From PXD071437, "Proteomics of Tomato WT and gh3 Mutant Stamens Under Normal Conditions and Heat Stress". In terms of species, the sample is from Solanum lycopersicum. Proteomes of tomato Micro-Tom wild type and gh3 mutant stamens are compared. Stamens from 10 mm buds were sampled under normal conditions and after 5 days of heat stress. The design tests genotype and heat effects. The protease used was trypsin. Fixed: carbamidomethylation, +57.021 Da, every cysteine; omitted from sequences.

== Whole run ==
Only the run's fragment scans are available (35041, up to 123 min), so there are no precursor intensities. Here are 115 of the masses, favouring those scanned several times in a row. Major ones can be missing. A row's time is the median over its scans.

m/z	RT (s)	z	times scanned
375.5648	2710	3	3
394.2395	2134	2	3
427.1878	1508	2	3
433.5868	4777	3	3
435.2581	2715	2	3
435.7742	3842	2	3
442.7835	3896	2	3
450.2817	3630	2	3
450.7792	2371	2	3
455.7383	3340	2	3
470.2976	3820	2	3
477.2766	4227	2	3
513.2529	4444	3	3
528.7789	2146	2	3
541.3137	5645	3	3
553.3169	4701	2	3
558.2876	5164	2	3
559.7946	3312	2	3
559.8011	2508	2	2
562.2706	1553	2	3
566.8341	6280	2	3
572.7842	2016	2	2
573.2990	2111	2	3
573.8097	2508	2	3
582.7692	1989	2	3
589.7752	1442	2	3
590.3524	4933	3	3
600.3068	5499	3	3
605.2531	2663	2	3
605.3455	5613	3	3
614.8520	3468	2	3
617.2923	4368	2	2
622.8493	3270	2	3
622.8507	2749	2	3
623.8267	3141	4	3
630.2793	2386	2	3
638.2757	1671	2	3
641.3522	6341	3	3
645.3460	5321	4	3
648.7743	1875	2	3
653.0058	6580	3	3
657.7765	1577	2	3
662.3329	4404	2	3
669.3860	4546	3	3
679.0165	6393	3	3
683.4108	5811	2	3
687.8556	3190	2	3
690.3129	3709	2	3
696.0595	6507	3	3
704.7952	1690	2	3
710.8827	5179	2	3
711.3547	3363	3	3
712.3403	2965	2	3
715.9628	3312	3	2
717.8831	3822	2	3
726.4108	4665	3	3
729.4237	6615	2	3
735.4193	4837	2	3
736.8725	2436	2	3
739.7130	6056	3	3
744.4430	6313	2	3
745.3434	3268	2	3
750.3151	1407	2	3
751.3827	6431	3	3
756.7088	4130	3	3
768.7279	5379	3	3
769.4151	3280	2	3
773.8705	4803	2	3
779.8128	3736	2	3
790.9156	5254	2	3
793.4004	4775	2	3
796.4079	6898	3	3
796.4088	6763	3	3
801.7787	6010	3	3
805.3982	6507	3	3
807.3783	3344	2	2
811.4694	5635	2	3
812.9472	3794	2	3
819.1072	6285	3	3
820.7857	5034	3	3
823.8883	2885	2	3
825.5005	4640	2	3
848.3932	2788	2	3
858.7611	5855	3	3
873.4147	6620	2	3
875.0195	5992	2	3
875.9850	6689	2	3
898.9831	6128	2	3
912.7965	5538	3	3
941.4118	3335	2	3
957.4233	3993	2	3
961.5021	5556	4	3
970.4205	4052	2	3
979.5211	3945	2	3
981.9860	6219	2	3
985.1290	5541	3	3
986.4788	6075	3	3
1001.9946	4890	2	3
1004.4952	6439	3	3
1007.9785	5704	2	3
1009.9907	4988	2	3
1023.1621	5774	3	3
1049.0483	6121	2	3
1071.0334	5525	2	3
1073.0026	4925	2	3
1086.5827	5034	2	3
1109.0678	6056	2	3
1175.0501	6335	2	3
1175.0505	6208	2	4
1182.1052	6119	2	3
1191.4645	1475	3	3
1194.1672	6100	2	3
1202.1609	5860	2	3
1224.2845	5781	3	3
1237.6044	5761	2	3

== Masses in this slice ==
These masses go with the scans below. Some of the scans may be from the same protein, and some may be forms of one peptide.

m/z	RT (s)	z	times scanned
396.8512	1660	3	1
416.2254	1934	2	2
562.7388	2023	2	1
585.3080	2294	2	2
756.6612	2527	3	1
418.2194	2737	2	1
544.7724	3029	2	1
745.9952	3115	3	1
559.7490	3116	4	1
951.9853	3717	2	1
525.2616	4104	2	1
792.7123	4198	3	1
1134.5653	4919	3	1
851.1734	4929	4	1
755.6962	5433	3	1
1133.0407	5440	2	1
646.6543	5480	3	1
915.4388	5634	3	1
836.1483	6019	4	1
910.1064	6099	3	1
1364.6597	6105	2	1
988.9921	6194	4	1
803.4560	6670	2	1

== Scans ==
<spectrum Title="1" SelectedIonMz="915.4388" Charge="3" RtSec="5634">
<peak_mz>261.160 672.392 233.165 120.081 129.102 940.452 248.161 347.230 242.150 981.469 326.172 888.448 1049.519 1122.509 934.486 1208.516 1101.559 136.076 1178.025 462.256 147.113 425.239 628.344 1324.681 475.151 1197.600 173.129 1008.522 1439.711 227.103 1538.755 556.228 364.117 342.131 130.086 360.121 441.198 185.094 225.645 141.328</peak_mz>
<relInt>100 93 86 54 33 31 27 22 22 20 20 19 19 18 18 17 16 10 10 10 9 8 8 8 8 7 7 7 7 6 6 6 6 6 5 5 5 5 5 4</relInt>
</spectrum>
Peak identities:
- y1, 147.113
- y2, 248.161
- y3, 347.230
- y4, 462.256
- y6, 672.392
- y8, 934.486
- y9, 1049.519
- y11, 1324.681
- y12, 1439.711
- y13, 1538.755
- y16 2+, 940.452
- b2, 261.160
- y1-H2O, 129.102
- y1-NH3, 130.086
- a2, 233.165
- internal PE, 227.103
- internal IQ, 242.150
- internal DPL, 326.172
- internal DPE, 342.131
- internal M(ox)DP, 360.121
- internal TM(ox)D, 364.117
- internal PLDV, 425.239
- internal PEDV, 441.198
- internal PEDVD, 556.228
- imm F, 120.081
Proposed sequence: LFIQTM(ox)DPEDVDKFDFDPLDVTK
Confidence in the match: 0.99
Protein: Catalase isozyme 1 (CAT1, P30264)

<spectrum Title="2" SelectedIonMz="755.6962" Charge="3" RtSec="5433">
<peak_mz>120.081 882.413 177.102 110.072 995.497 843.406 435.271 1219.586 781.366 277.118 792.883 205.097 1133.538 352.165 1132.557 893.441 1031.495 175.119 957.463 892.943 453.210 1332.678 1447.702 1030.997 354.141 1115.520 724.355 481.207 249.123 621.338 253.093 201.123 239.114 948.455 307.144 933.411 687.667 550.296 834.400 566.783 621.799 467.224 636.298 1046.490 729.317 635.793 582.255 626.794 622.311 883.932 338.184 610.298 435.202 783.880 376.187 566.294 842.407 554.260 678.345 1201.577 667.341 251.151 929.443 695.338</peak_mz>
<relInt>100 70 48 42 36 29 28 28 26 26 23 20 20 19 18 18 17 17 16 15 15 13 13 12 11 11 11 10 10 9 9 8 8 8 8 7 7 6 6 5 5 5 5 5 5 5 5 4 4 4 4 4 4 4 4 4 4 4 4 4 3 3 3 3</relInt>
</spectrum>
Peak identities:
- y1, 175.119
- y3, 435.271
- y4, 550.296
- y5, 621.338
- y6, 781.366
- y7, 882.413
- y8, 995.497
- y9, 1132.557
- y9 2+, 566.783
- y10, 1219.586
- y10 2+, 610.298
- y11, 1332.678
- y12, 1447.702
- y12 2+, 724.355
- y13 2+, 792.883
- y14 2+, 843.406
- y15 2+, 892.943
- y16 2+, 957.463
- y17 2+, 1030.997
- y17 3+, 687.667
- b2, 205.097
- b3, 352.165
- b4, 481.207
- b8, 933.411
- b9, 1046.490
- b11 2+, 635.793
- y10-H2O, 1201.577
- y13-H2O 2+, 783.880
- y14-H2O 2+, 834.400
- y15-H2O 2+, 883.932
- y16-H2O 2+, 948.455
- b10-H2O, 1115.520
- b11-H2O 2+, 626.794
- a2, 177.102
- a4, 453.210
- internal VT, 201.123
- internal TH, 239.114
- internal FE-CO, 249.123
- internal HL, 251.151
- internal HD, 253.093
- internal FE, 277.118
- internal VTH, 338.184
- internal THD, 354.141
- internal FEV, 376.187
- internal EVTH, 467.224
- imm H, 110.072
- imm F, 120.081
- b11 2+ 13C, 636.298
- y15 2+ 13C, 893.441
- y17 2+ 13C, 1031.495
Proposed sequence: GFFEVTHDISHLTCADFLR
Confidence in the match: 0.99
Protein: Catalase isozyme 1 (CAT1, P30264)

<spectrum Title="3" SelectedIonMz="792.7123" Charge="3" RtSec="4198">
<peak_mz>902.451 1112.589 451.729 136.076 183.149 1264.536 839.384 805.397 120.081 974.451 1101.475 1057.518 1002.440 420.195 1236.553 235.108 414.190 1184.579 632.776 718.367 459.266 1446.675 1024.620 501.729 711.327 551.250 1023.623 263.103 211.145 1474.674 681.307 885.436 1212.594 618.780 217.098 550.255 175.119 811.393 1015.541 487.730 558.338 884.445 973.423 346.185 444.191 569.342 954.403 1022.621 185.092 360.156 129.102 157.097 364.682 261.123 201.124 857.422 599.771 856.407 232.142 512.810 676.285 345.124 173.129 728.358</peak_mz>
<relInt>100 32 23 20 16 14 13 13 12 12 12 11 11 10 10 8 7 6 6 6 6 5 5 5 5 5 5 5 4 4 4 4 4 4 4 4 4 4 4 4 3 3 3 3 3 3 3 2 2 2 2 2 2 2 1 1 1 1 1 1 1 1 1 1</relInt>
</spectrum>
Peak identities:
- y1, 175.119
- y2, 232.142
- y3, 346.185
- y4, 459.266
- y5, 558.338
- y6, 718.367
- y7, 805.397
- y8, 902.451
- y8 2+, 451.729
- y9, 1015.541
- y10, 1112.589
- y18 2+, 1057.518
- b2, 263.103
- b3, 360.156
- b5, 676.285
- b8, 973.423
- b9, 1101.475
- b9 2+, 551.250
- b10, 1264.536
- b10 2+, 632.776
- b11 2+, 681.307
- b12, 1474.674
- y8-H2O, 884.445
- y8-NH3, 885.436
- a2, 235.108
- a10, 1236.553
- a12, 1446.675
- internal PS-CO, 157.097
- internal PI-CO, 183.149
- internal PS, 185.092
- internal PI, 211.145
- internal YP, 261.123
- internal PSC, 345.124
- internal PCR, 414.190
- internal PSCV, 444.191
- internal PCRPAE, 711.327
- imm F, 120.081
- imm Y, 136.076
Proposed sequence: FDPCRPAEQYPIPSCVLNGR
Confidence in the match: 0.99
Protein: Catalase isozyme 1 (CAT1, P30264)

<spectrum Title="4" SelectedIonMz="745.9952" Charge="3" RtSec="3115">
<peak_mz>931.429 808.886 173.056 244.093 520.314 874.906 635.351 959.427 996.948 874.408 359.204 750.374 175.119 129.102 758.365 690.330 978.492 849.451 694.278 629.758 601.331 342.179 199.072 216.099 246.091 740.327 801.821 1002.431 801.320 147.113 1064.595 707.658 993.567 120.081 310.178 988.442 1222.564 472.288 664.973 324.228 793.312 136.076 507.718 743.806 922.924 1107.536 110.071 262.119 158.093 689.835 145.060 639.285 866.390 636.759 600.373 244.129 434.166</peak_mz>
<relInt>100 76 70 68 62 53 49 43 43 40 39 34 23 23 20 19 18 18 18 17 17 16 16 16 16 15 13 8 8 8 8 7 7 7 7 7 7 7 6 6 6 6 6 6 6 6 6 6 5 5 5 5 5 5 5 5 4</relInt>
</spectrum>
Peak identities:
- y1, 175.119
- y3, 359.204
- y4, 472.288
- y5, 635.351
- y6, 750.374
- y7, 849.451
- y8, 978.492
- y9, 1107.536
- y10, 1222.564
- y11 2+, 689.835
- y12 2+, 758.365
- y13 2+, 808.886
- y14 2+, 874.408
- y15 2+, 931.429
- y16 2+, 996.948
- y16 3+, 664.973
- y18 3+, 707.658
- b2, 173.056
- b3, 244.093
- b9 2+, 507.718
- b11 2+, 629.758
- b12 2+, 694.278
- b13 2+, 743.806
- b14 2+, 801.320
- y1-NH3, 158.093
- y3-NH3, 342.179
- y15-NH3 2+, 922.924
- y16-NH3 2+, 988.442
- a2, 145.060
- a3, 216.099
- p-NH3 3+, 740.327
- internal MN, 246.091
- imm H, 110.071
- imm Y, 136.076
- b14 2+ 13C, 801.821
- y14 2+ 13C, 874.906
Proposed sequence: DGAMNMTHRDEEVDYLPSR
Confidence in the match: 0.99
Protein: Catalase isozyme 1 (CAT1, P30264)

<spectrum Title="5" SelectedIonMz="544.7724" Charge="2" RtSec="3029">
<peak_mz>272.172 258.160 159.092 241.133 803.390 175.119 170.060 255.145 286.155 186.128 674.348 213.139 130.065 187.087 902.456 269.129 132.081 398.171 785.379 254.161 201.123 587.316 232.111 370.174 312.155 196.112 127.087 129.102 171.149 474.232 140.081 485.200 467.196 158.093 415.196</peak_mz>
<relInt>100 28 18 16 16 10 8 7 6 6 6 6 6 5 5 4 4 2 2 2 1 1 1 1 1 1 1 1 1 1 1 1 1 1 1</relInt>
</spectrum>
Peak identities:
- y1, 175.119
- y2, 272.172
- y4, 474.232
- y5, 587.316
- y6, 674.348
- y7, 803.390
- y8, 902.456
- b2, 286.155
- b3, 415.196
- y1-NH3, 158.093
- y2-H2O, 254.161
- y2-NH3, 255.145
- y3-NH3, 370.174
- y7-H2O, 785.379
- a2, 258.160
- internal SL, 201.123
- imm W, 159.092
Proposed sequence: WVESLSDPR
Confidence in the match: 0.99
Protein: Catalase isozyme 1 (CAT1, P30264)

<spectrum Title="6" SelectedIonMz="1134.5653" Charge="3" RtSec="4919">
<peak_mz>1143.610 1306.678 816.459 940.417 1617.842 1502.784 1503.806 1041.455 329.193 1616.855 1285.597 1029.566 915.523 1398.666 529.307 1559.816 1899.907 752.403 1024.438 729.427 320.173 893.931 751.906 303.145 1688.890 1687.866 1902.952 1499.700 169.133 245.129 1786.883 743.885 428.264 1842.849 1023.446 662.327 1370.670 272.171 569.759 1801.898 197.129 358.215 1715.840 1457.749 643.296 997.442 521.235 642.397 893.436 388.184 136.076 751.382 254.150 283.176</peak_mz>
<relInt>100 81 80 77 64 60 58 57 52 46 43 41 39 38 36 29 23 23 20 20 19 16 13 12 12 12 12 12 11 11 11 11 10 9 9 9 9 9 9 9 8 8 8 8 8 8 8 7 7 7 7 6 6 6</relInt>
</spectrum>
Peak identities:
- y2, 272.171
- y3, 329.193
- y4, 428.264
- y5, 529.307
- y6, 642.397
- y7, 729.427
- y8, 816.459
- y9, 915.523
- y10, 1029.566
- y11, 1143.610
- y12, 1306.678
- y14, 1502.784
- y14 2+, 751.906
- y15, 1559.816
- y16, 1616.855
- y17, 1687.866
- y18, 1801.898
- y19, 1902.952
- y26 2+, 1370.670
- b2, 320.173
- b6, 662.327
- b8, 940.417
- b9, 1041.455
- b9 2+, 521.235
- b10 2+, 569.759
- b11, 1285.597
- b11 2+, 643.296
- b12, 1398.666
- b13, 1499.700
- b16 2+, 893.436
- b17, 1842.849
- b18, 1899.907
- b2-NH3, 303.145
- b9-H2O, 1023.446
- b9-NH3, 1024.438
- internal PV-CO, 169.133
- internal PV, 197.129
- internal PF, 245.129
- internal GPV, 254.150
- internal PFL, 358.215
- internal TTNA, 388.184
- imm Y, 136.076
Proposed sequence: YRPSSAYDTPFLTTNAGGPVYNNVSSLTVGPR
Confidence in the match: 0.99
Protein: Catalase isozyme 1 (CAT1, P30264)

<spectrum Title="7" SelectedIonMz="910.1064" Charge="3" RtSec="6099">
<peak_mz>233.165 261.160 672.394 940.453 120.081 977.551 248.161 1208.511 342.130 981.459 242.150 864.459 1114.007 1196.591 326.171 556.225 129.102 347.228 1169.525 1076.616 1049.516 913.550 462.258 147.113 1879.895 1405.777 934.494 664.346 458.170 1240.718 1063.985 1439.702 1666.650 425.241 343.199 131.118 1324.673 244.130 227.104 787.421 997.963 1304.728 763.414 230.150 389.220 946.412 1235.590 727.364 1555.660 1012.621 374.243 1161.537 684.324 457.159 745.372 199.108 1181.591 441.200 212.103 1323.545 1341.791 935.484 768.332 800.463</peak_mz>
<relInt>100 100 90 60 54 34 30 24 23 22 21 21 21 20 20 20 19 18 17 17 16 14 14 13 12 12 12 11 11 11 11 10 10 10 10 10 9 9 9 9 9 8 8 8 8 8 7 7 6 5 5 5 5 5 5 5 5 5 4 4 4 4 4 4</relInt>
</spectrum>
Compared with scan 1, the neutral mass is about 16.00 Da lighter. Recurring here: that scan's y3, y4, y6, y8, y9, y11, y12 and y16 2+.
Peak identities:
- y1, 147.113
- y2, 248.161
- y3, 347.228
- y4, 462.258
- y6, 672.394
- y7, 787.421
- y8, 934.494
- y9, 1049.516
- y10, 1196.591
- y11, 1324.673
- y12, 1439.702
- y16, 1879.895
- y16 2+, 940.453
- y17 2+, 997.963
- y19 2+, 1114.007
- b2, 261.160
- b3, 374.243
- y1-H2O, 129.102
- y2-H2O, 230.150
- y20-NH3 2+, 1169.525
- a2, 233.165
- internal PE-CO, 199.108
- internal PE, 227.104
- internal IQ, 242.150
- internal DK, 244.130
- internal DPL, 326.171
- internal DPE, 342.130
- internal IQT, 343.199
- internal FIQ, 389.220
- internal PLDV, 425.241
- internal PEDV, 441.200
- internal DPED, 457.159
- internal PEDVD, 556.225
- internal PEDVDK, 684.324
- imm F, 120.081
Proposed sequence: LFIQTMDPEDVDKFDFDPLDVTK
Confidence in the match: 0.99
Protein: Catalase isozyme 1 (CAT1, P30264)

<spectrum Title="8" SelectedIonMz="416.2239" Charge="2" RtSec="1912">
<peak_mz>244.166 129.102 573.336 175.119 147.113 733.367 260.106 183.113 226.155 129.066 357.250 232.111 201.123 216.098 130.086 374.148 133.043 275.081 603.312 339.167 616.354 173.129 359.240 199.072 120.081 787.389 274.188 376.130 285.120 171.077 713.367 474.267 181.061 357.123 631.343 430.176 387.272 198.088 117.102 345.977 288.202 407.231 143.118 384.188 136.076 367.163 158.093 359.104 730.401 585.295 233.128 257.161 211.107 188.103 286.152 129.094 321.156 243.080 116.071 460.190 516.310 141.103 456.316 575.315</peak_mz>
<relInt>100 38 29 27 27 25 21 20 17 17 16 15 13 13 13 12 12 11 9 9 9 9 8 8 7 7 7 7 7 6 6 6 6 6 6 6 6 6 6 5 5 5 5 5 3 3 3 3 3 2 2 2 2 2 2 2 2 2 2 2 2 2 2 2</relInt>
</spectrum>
Peak identities:
- y1, 147.113
- y2, 244.166
- y3, 357.250
- y4, 456.316
- y5, 616.354
- y6, 730.401
- b2, 216.098
- b3, 376.130
- y1-H2O, 129.102
- y1-NH3, 130.086
- y2-H2O, 226.155
- y6-NH3, 713.367
- b2-H2O, 198.088
- b2-NH3, 199.072
- b3-NH3, 359.104
- a2, 188.103
- internal NCV, 374.148
- imm C(cam), 133.043
Proposed sequence: TNCVIPK
Confidence in the match: 0.99
Protein: Catalase isozyme 1 (CAT1, P30264)

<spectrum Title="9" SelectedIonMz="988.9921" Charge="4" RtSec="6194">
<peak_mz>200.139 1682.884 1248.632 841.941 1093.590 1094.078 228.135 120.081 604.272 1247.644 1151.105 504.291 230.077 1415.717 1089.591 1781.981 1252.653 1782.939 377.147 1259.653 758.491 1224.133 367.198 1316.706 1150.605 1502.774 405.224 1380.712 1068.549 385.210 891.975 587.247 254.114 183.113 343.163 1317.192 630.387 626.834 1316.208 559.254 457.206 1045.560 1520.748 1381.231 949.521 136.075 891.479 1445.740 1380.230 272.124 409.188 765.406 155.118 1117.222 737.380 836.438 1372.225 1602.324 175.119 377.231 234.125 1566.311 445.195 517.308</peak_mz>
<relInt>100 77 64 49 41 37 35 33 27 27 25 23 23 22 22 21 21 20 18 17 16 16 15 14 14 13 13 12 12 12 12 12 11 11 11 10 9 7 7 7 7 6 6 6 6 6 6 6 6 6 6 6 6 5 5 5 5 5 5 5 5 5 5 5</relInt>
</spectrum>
Peak identities:
- y1, 175.119
- y4, 517.308
- y5, 630.387
- y6, 758.491
- y9, 1089.591
- y10, 1252.653
- y10 2+, 626.834
- y11, 1415.717
- y14, 1682.884
- y14 2+, 841.941
- y15 2+, 891.479
- y19 2+, 1093.590
- y20 2+, 1150.605
- y21 2+, 1224.133
- y22 2+, 1259.653
- y23 2+, 1316.208
- y24 2+, 1380.230
- y27 2+, 1566.311
- y29 3+, 1117.222
- b2, 228.135
- b3, 343.163
- b4, 457.206
- b5, 604.272
- b5-NH3, 587.247
- a2, 200.139
- internal DN, 230.077
- internal DNF, 377.147
- internal PGHI, 405.224
- internal NFF, 409.188
- internal PGHIV, 504.291
- imm F, 120.081
- imm Y, 136.075
- y15 2+ 13C, 891.975
- y20 2+ 13C, 1151.105
- y23 2+ 13C, 1316.706
Proposed sequence: NIDNFFAENEQLAFNPGHIVPGIYYSEDKLLQTR
Confidence in the match: 0.99
Protein: Catalase isozyme 1 (CAT1, P30264)

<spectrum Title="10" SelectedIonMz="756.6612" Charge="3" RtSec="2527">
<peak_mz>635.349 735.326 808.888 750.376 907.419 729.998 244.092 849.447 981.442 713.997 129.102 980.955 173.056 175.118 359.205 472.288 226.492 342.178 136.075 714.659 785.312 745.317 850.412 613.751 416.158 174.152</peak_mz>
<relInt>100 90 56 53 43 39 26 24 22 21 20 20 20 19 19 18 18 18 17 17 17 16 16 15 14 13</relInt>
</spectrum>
Compared with scan 4, this peptide measures about 32.00 Da heavier. Shared peaks include that scan's b3, y1, y3, y4, y5, y6, y7 and y13 2+.
Peak identities:
- y1, 175.118
- y3, 359.205
- y4, 472.288
- y5, 635.349
- y6, 750.376
- y7, 849.447
- y13 2+, 808.888
- b2, 173.056
- b3, 244.092
- y3-NH3, 342.178
- p-CH4SO 3+, 735.326
- imm Y, 136.075
Proposed sequence: DGAM(ox)NM(ox)THRDEEVDYLPSR
Confidence in the match: 0.99
Protein: Catalase isozyme 1 (CAT1, P30264)

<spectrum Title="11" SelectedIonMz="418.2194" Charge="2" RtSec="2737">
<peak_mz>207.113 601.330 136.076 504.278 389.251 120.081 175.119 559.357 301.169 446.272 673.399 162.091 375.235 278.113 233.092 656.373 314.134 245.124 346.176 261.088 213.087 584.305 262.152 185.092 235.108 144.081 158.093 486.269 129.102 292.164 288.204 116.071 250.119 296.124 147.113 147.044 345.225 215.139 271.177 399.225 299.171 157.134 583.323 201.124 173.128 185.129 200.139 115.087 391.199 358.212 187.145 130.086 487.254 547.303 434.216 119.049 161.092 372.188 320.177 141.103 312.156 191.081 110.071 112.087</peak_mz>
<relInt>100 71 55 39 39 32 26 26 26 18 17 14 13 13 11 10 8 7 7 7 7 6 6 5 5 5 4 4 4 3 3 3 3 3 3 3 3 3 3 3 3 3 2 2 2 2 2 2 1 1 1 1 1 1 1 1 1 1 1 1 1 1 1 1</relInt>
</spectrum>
Peak identities:
- y1, 175.119
- y2, 288.204
- y3, 389.251
- y4, 504.278
- y5, 601.330
- y5 2+, 301.169
- b2, 235.108
- y1-NH3, 158.093
- y2-NH3, 271.177
- y4-H2O, 486.269
- y4-NH3, 487.254
- y5-H2O, 583.323
- y5-NH3, 584.305
- y5-H2O 2+, 292.164
- a2, 207.113
- internal PD-CO, 185.092
- internal TI-CO, 187.145
- internal PD, 213.087
- internal TI, 215.139
- internal PDT-H2O, 296.124
- internal PDT, 314.134
- imm R-NH3, 112.087
- imm F, 120.081
Proposed sequence: SFPDTIR
Confidence in the match: 0.99
Protein: Catalase isozyme 1 (CAT1, P30264)
Probable co-eluting peptide: YNLAISR, 2+, precursor 418.73. Ions: y2 262.152, b2 278.113, y3 375.235, b3 391.199, y4 446.272, y5 559.357, y6 673.399

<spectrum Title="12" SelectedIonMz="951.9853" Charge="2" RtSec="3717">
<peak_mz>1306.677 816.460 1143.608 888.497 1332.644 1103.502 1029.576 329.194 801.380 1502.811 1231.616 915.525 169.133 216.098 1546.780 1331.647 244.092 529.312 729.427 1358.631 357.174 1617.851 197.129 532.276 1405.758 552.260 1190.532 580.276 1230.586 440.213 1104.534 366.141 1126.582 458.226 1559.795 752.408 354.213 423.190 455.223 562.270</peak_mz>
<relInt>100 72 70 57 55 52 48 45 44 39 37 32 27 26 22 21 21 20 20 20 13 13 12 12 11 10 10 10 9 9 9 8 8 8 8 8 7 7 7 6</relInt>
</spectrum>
Relative to scan 6, this peptide measures about 1498.72 Da lighter. Recurring here: that scan's y7, y8, y9, y10, y11, y12, y14 and y15.
Peak identities:
- y3, 329.194
- y5, 529.312
- y7, 729.427
- y8, 816.460
- y9, 915.525
- y10, 1029.576
- y11, 1143.608
- y12, 1306.677
- y13, 1405.758
- y14, 1502.811
- y15, 1559.795
- b2, 216.098
- y11-NH3, 1126.582
- b7-NH3, 580.276
- internal PV-CO, 169.133
- internal PV, 197.129
Proposed sequence: TNAGGPVYNNVSSLTVGPR
Confidence in the match: 0.99
Protein: Catalase isozyme 1 (CAT1, P30264)

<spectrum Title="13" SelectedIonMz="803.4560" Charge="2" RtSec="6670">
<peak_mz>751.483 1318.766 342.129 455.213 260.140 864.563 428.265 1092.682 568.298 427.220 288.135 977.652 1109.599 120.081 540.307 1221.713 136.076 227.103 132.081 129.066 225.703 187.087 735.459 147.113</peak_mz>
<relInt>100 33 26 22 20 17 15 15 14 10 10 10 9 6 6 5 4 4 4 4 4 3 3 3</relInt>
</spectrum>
Peak identities:
- y4, 428.265
- y7, 751.483
- y8, 864.563
- y9, 977.652
- y10, 1092.682
- y11, 1221.713
- y12, 1318.766
- b2, 288.135
- a2, 260.140
- internal PE, 227.103
- internal PED, 342.129
- internal PEDL, 455.213
- internal PEDLL, 568.298
Proposed sequence: TWPEDLLPLIPVGR
Confidence in the match: 0.99
Protein: Catalase isozyme 1 (CAT1, P30264)

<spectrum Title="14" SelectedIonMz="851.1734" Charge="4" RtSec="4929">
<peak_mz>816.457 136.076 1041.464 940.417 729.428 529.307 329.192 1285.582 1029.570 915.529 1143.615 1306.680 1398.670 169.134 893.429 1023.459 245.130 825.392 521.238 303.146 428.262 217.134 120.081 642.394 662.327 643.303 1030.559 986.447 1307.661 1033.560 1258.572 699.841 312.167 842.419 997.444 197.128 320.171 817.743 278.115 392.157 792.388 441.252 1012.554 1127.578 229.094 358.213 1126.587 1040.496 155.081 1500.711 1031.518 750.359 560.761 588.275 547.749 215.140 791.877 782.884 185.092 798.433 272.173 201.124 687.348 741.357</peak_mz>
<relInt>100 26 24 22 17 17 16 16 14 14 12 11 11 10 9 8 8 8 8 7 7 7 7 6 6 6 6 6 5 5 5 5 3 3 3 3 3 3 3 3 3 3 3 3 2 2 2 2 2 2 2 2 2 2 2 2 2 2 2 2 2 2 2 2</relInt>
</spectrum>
The same neutral mass as scan 6, at another charge and at about the same time. The peaks in common include scan 6's y5, y6, y7, y8, y9, y10, y11 and y12.
Peak identities:
- y2, 272.173
- y3, 329.192
- y4, 428.262
- y5, 529.307
- y6, 642.394
- y7, 729.428
- y8, 816.457
- y9, 915.529
- y10, 1029.570
- y11, 1143.615
- y12, 1306.680
- b2, 320.171
- b6, 662.327
- b7, 825.392
- b8, 940.417
- b9, 1041.464
- b9 2+, 521.238
- b11, 1285.582
- b11 2+, 643.303
- b12, 1398.670
- b12 2+, 699.841
- b13 2+, 750.359
- b16 2+, 893.429
- y3-NH3, 312.167
- y10-NH3, 1012.554
- y11-NH3, 1126.587
- b2-NH3, 303.146
- b9-H2O, 1023.459
- b10-H2O 2+, 560.761
- b13-H2O 2+, 741.357
- b14-H2O 2+, 791.877
- internal GP, 155.081
- internal PV-CO, 169.134
- internal PS, 185.092
- internal PV, 197.128
- internal SL, 201.124
- internal LT, 215.140
- internal PF-CO, 217.134
- internal NN, 229.094
- internal PF, 245.130
- internal YN, 278.115
- internal PFL, 358.213
- internal YNN, 392.157
- internal PVYNN, 588.275
- internal PVYNNV, 687.348
- imm F, 120.081
- imm Y, 136.076
Proposed sequence: YRPSSAYDTPFLTTNAGGPVYNNVSSLTVGPR
Confidence in the match: 0.99
Protein: Catalase isozyme 1 (CAT1, P30264)

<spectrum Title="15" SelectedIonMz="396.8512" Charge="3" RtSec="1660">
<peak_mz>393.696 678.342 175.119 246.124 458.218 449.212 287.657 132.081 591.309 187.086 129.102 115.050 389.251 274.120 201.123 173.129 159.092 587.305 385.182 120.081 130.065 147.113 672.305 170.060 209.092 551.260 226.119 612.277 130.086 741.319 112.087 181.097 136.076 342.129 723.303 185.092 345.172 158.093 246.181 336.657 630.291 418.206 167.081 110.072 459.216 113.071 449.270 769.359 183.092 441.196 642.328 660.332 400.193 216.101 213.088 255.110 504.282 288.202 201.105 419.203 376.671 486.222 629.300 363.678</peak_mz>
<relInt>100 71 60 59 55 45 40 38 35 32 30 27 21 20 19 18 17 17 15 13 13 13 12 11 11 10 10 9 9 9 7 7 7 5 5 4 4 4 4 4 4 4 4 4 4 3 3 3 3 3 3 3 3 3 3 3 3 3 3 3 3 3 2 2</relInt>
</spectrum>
Peak identities:
- y1, 175.119
- y3, 418.206
- y4 2+, 287.657
- y5 2+, 345.172
- y6 2+, 393.696
- y7 2+, 458.218
- y8 2+, 551.260
- b2, 274.120
- y1-NH3, 158.093
- y3-H2O, 400.193
- y5-NH3, 672.305
- y5-NH3 2+, 336.657
- y6-NH3, 769.359
- y6-NH3 2+, 385.182
- y7-H2O 2+, 449.212
- b7-H2O 2+, 441.196
- a2, 246.124
- internal PD-CO, 185.092
- internal PD, 213.088
- internal EPD, 342.129
- internal PDRQD, 612.277
- imm R-NH3, 112.087
- imm W, 159.092
Proposed sequence: SWEPDRQDR
Confidence in the match: 0.99
Protein: Catalase isozyme 1 (CAT1, P30264)

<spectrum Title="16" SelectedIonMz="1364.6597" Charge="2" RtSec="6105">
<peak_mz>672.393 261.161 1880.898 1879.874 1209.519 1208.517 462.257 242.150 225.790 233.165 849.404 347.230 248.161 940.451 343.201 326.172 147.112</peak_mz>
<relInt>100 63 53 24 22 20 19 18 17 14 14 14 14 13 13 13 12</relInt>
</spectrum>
Same neutral mass as scan 7, in a different charge state and at about the same time. Recurring here: scan 7's b2, y1, y2, y3, y4, y6, y16 and y16 2+.
Peak identities:
- y1, 147.112
- y2, 248.161
- y3, 347.230
- y4, 462.257
- y6, 672.393
- y16, 1879.874
- y16 2+, 940.451
- b2, 261.161
- b7, 849.404
- a2, 233.165
- internal IQ, 242.150
- internal DPL, 326.172
Proposed sequence: LFIQTMDPEDVDKFDFDPLDVTK
Confidence in the match: 0.90
Protein: Catalase isozyme 1 (CAT1, P30264)

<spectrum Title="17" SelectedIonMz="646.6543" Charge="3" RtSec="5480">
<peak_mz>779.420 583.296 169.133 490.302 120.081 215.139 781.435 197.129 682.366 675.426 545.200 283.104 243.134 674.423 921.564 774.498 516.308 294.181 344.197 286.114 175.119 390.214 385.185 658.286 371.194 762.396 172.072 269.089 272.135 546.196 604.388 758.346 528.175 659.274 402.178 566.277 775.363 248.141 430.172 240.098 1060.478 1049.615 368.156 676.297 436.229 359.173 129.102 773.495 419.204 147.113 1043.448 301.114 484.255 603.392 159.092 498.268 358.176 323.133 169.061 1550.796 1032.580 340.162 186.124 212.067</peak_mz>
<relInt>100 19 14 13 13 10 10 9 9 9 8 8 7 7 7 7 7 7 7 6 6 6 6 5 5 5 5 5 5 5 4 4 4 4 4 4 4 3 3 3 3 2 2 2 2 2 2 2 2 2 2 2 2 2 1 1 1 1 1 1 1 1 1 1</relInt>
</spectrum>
Peak identities:
- y1, 175.119
- y3, 436.229
- y4, 583.296
- y5, 682.366
- y6, 779.420
- y6 2+, 390.214
- b3, 301.114
- b6, 676.297
- b7, 775.363
- b10, 1060.478
- y2-NH3, 272.135
- y3-NH3, 419.204
- y4-NH3, 566.277
- y6-NH3, 762.396
- b2-H2O, 169.061
- b3-H2O, 283.104
- b4-H2O, 430.172
- b5-H2O, 545.200
- b6-H2O, 658.286
- b6-NH3, 659.274
- b7-NH3, 758.346
- b10-NH3, 1043.448
- internal VP-CO, 169.133
- internal GN, 172.072
- internal VP, 197.129
- internal GNN, 286.114
- internal PVF, 344.197
- internal VGNN, 385.185
- imm F, 120.081
Proposed sequence: EGNFDLVGNNVPVFFNR
Confidence in the match: 0.99
Protein: Catalase isozyme 1 (CAT1, P30264)

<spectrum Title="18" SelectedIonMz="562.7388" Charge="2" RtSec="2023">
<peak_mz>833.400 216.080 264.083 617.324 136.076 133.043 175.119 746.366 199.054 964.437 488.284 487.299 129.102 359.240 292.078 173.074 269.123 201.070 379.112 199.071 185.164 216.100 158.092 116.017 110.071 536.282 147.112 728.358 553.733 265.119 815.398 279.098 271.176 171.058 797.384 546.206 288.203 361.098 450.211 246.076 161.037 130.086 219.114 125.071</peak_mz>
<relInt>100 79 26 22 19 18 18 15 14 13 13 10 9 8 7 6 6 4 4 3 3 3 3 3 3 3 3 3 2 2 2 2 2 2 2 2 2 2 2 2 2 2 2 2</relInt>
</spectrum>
Peak identities:
- y1, 175.119
- y2, 288.203
- y3, 359.240
- y4, 488.284
- y5, 617.324
- y6, 746.366
- y7, 833.400
- y8, 964.437
- b2, 292.078
- b3, 379.112
- y1-NH3, 158.092
- y2-NH3, 271.176
- y6-H2O, 728.358
- y7-H2O, 815.398
- b3-H2O, 361.098
- a1, 133.043
- a2, 264.083
- p-H2O 2+, 553.733
Proposed sequence: CMSEEEAIR
Confidence in the match: 0.99
Protein: Catalase isozyme 1 (CAT1, P30264)

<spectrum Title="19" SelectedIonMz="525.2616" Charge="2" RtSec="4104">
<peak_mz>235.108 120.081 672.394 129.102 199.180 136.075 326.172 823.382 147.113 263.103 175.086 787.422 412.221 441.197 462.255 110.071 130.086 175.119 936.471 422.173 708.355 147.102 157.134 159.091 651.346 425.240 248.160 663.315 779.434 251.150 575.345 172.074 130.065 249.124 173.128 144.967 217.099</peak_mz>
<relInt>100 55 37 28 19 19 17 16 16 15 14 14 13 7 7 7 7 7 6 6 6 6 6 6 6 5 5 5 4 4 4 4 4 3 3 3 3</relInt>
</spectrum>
Compared with scan 7, the neutral mass is about 1678.79 Da lighter. The peaks in common include scan 7's y1, y2, y4, y6 and y7.
Peak identities:
- y1, 147.113
- y2, 248.160
- y4, 462.255
- y5, 575.345
- y6, 672.394
- y7, 787.422
- b2, 263.103
- y1-H2O, 129.102
- y1-NH3, 130.086
- a2, 235.108
- internal DPL, 326.172
- internal PLDV, 425.240
- internal DPLD, 441.197
- imm F, 120.081
Proposed sequence: DFDPLDVTK
Confidence in the match: 0.99
Protein: Catalase isozyme 1 (CAT1, P30264) (or a close relative)

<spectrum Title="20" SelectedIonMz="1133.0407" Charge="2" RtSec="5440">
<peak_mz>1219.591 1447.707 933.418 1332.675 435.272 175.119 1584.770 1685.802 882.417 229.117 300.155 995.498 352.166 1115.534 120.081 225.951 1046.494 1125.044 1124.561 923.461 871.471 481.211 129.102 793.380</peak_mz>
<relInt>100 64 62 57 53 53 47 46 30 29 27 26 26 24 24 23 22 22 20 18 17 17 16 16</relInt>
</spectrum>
The same neutral mass as scan 2, at another charge and at about the same time. The peaks in common include that scan's b9, y1, y3, y7, y8, y10, y11 and y12.
Peak identities:
- y1, 175.119
- y3, 435.272
- y7, 882.417
- y8, 995.498
- y10, 1219.591
- y11, 1332.675
- y12, 1447.707
- y13, 1584.770
- y14, 1685.802
- b3, 352.166
- b4, 481.211
- b8, 933.418
- b9, 1046.494
- internal EV, 229.117
- imm F, 120.081
Proposed sequence: GFFEVTHDISHLTCADFLR
Confidence in the match: 0.99
Protein: Catalase isozyme 1 (CAT1, P30264)

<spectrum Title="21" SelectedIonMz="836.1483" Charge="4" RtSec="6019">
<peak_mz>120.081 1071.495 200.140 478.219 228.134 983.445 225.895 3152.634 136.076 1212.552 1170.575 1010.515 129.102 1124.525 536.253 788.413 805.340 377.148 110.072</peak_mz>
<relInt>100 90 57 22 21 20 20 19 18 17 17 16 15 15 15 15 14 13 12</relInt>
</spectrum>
Compared with scan 9, this peptide measures about 611.38 Da lighter. Recurring here: that scan's b2. Shifted by that mass, divided by the ion's charge: scan 9's y9 to 478.219 (y4 here), y14 to 1071.495 (y9 here), y14 2+ to 536.253 (y9 2+ here), y23 2+ to 1010.515 (y18 2+ here).
Peak identities:
- y4, 478.219
- y9, 1071.495
- y9 2+, 536.253
- y10, 1170.575
- y18 2+, 1010.515
- b2, 228.134
- y1-H2O, 129.102
- b7-NH3, 805.340
- a2, 200.140
- internal DNF, 377.148
- imm H, 110.072
- imm F, 120.081
- imm Y, 136.076
Proposed sequence: NIDNFFAENEQLAFNPGHIVPGIYYSEDK
Confidence in the match: 0.60
Protein: Catalase isozyme 1 (CAT1, P30264), if the peptide is right

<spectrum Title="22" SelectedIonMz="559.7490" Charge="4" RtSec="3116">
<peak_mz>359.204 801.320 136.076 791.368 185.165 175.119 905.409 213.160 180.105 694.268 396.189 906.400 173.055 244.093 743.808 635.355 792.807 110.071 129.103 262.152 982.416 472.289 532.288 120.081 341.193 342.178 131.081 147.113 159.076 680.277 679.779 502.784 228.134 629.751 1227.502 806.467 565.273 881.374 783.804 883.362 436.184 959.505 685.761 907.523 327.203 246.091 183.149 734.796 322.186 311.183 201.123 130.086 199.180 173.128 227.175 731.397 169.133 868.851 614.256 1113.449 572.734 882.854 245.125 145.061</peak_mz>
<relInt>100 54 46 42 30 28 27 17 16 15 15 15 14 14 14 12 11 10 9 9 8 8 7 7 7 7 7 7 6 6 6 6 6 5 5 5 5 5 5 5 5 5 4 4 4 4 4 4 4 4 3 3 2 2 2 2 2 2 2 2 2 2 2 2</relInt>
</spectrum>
The same neutral mass as scan 4, at another charge and at about the same time. Recurring here: that scan's b11 2+, b12 2+, b13 2+, b14 2+, y1, y3, y4 and y5.
Peak identities:
- y1, 175.119
- y2, 262.152
- y3, 359.204
- y3 2+, 180.105
- y4, 472.289
- y5, 635.355
- b2, 173.055
- b3, 244.093
- b11 2+, 629.751
- b12 2+, 694.268
- b13 2+, 743.808
- b14 2+, 801.320
- b15 2+, 882.854
- y2-NH3, 245.125
- y3-H2O, 341.193
- y3-NH3, 342.178
- y4-NH3 2+, 228.134
- b12-NH3 2+, 685.761
- b13-H2O 2+, 734.796
- b14-NH3 2+, 792.807
- a2, 145.061
- internal MN, 246.091
- imm H, 110.071
- imm Y, 136.076
Proposed sequence: DGAMNMTHRDEEVDYLPSR
Confidence in the match: 0.99
Protein: Catalase isozyme 1 (CAT1, P30264)

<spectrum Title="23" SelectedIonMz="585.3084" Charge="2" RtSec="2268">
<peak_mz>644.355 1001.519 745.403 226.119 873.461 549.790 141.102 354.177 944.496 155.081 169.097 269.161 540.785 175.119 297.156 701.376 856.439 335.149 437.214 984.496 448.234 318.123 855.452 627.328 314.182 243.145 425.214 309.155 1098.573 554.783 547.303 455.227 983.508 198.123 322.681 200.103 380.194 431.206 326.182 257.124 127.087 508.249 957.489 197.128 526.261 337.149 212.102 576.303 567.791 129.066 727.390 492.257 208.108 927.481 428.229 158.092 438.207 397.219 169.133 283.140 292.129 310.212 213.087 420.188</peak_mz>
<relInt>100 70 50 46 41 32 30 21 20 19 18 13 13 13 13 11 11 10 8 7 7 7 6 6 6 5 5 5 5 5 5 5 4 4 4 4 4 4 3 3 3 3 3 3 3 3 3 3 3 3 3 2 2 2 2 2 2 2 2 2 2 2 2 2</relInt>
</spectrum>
Peak identities:
- y1, 175.119
- y2, 335.149
- y3, 448.234
- y4, 547.303
- y5, 644.355
- y5 2+, 322.681
- y6, 745.403
- y7, 873.461
- y8, 944.496
- y9, 1001.519
- y10, 1098.573
- y10 2+, 549.790
- b2, 169.097
- b3, 226.119
- b4, 297.156
- b5, 425.214
- b6, 526.261
- y1-NH3, 158.092
- y2-NH3, 318.123
- y3-NH3, 431.206
- y5-NH3, 627.328
- y6-H2O, 727.390
- y7-H2O, 855.452
- y7-NH3, 856.439
- y7-H2O 2+, 428.229
- y9-H2O, 983.508
- y9-NH3, 984.496
- y9-H2O 2+, 492.257
- y10-H2O 2+, 540.785
- b3-H2O, 208.108
- b6-H2O, 508.249
- a2, 141.102
- a3, 198.123
- a4, 269.161
- a5, 397.219
- p-H2O 2+, 576.303
- internal PG-CO, 127.087
- internal GA, 129.066
- internal PG, 155.081
- internal PV-CO, 169.133
- internal PV, 197.128
- internal AQ, 200.103
- internal GAQ, 257.124
- internal PVI, 310.212
- internal PGAQ, 354.177
- internal PGAQT, 455.227
Proposed sequence: APGAQTPVICR
Confidence in the match: 0.99
Protein: Catalase isozyme 1 (CAT1, P30264)

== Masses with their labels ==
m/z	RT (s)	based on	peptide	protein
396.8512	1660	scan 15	SWEPDRQDR	CAT1
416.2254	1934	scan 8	TNCVIPK	CAT1
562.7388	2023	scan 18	CMSEEEAIR	CAT1
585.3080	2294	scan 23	APGAQTPVICR	CAT1
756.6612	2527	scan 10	DGAM(ox)NM(ox)THRDEEVDYLPSR	CAT1
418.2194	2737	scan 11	SFPDTIR	CAT1
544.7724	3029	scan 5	WVESLSDPR	CAT1
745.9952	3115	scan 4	DGAMNMTHRDEEVDYLPSR	CAT1
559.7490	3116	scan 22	DGAMNMTHRDEEVDYLPSR	CAT1
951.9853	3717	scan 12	TNAGGPVYNNVSSLTVGPR	CAT1
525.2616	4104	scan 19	DFDPLDVTK	CAT1 (or a close relative)
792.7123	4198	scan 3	FDPCRPAEQYPIPSCVLNGR	CAT1
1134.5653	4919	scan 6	YRPSSAYDTPFLTTNAGGPVYNNVSSLTVGPR	CAT1
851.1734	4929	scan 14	YRPSSAYDTPFLTTNAGGPVYNNVSSLTVGPR	CAT1
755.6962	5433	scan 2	GFFEVTHDISHLTCADFLR	CAT1
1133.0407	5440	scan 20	GFFEVTHDISHLTCADFLR	CAT1
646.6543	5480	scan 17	EGNFDLVGNNVPVFFNR	CAT1
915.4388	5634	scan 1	LFIQTM(ox)DPEDVDKFDFDPLDVTK	CAT1
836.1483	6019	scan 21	NIDNFFAENEQLAFNPGHIVPGIYYSEDK (uncertain)	CAT1, if the peptide is right
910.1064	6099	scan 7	LFIQTMDPEDVDKFDFDPLDVTK	CAT1
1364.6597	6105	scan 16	LFIQTMDPEDVDKFDFDPLDVTK	CAT1
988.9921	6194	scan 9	NIDNFFAENEQLAFNPGHIVPGIYYSEDKLLQTR	CAT1
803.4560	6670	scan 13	TWPEDLLPLIPVGR	CAT1

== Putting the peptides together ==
- Scans 1, 2, 3, 4, 5, 6, 7, 8, 9, 10, 11, 12, 13, 14, 15, 16, 17, 18, 19, 20, 22 and 23: 16 peptides of Catalase isozyme 1 (CAT1, P30264). These scans cover residues 6-37, 73-102, 130-146, 150-156, 234-242, 269-305, 311-344, 378-416, 418-424, 437-445 and 450-458 of its 492 residues. 1 of the peptides could also come from a close relative. Scan 21 may belong here too.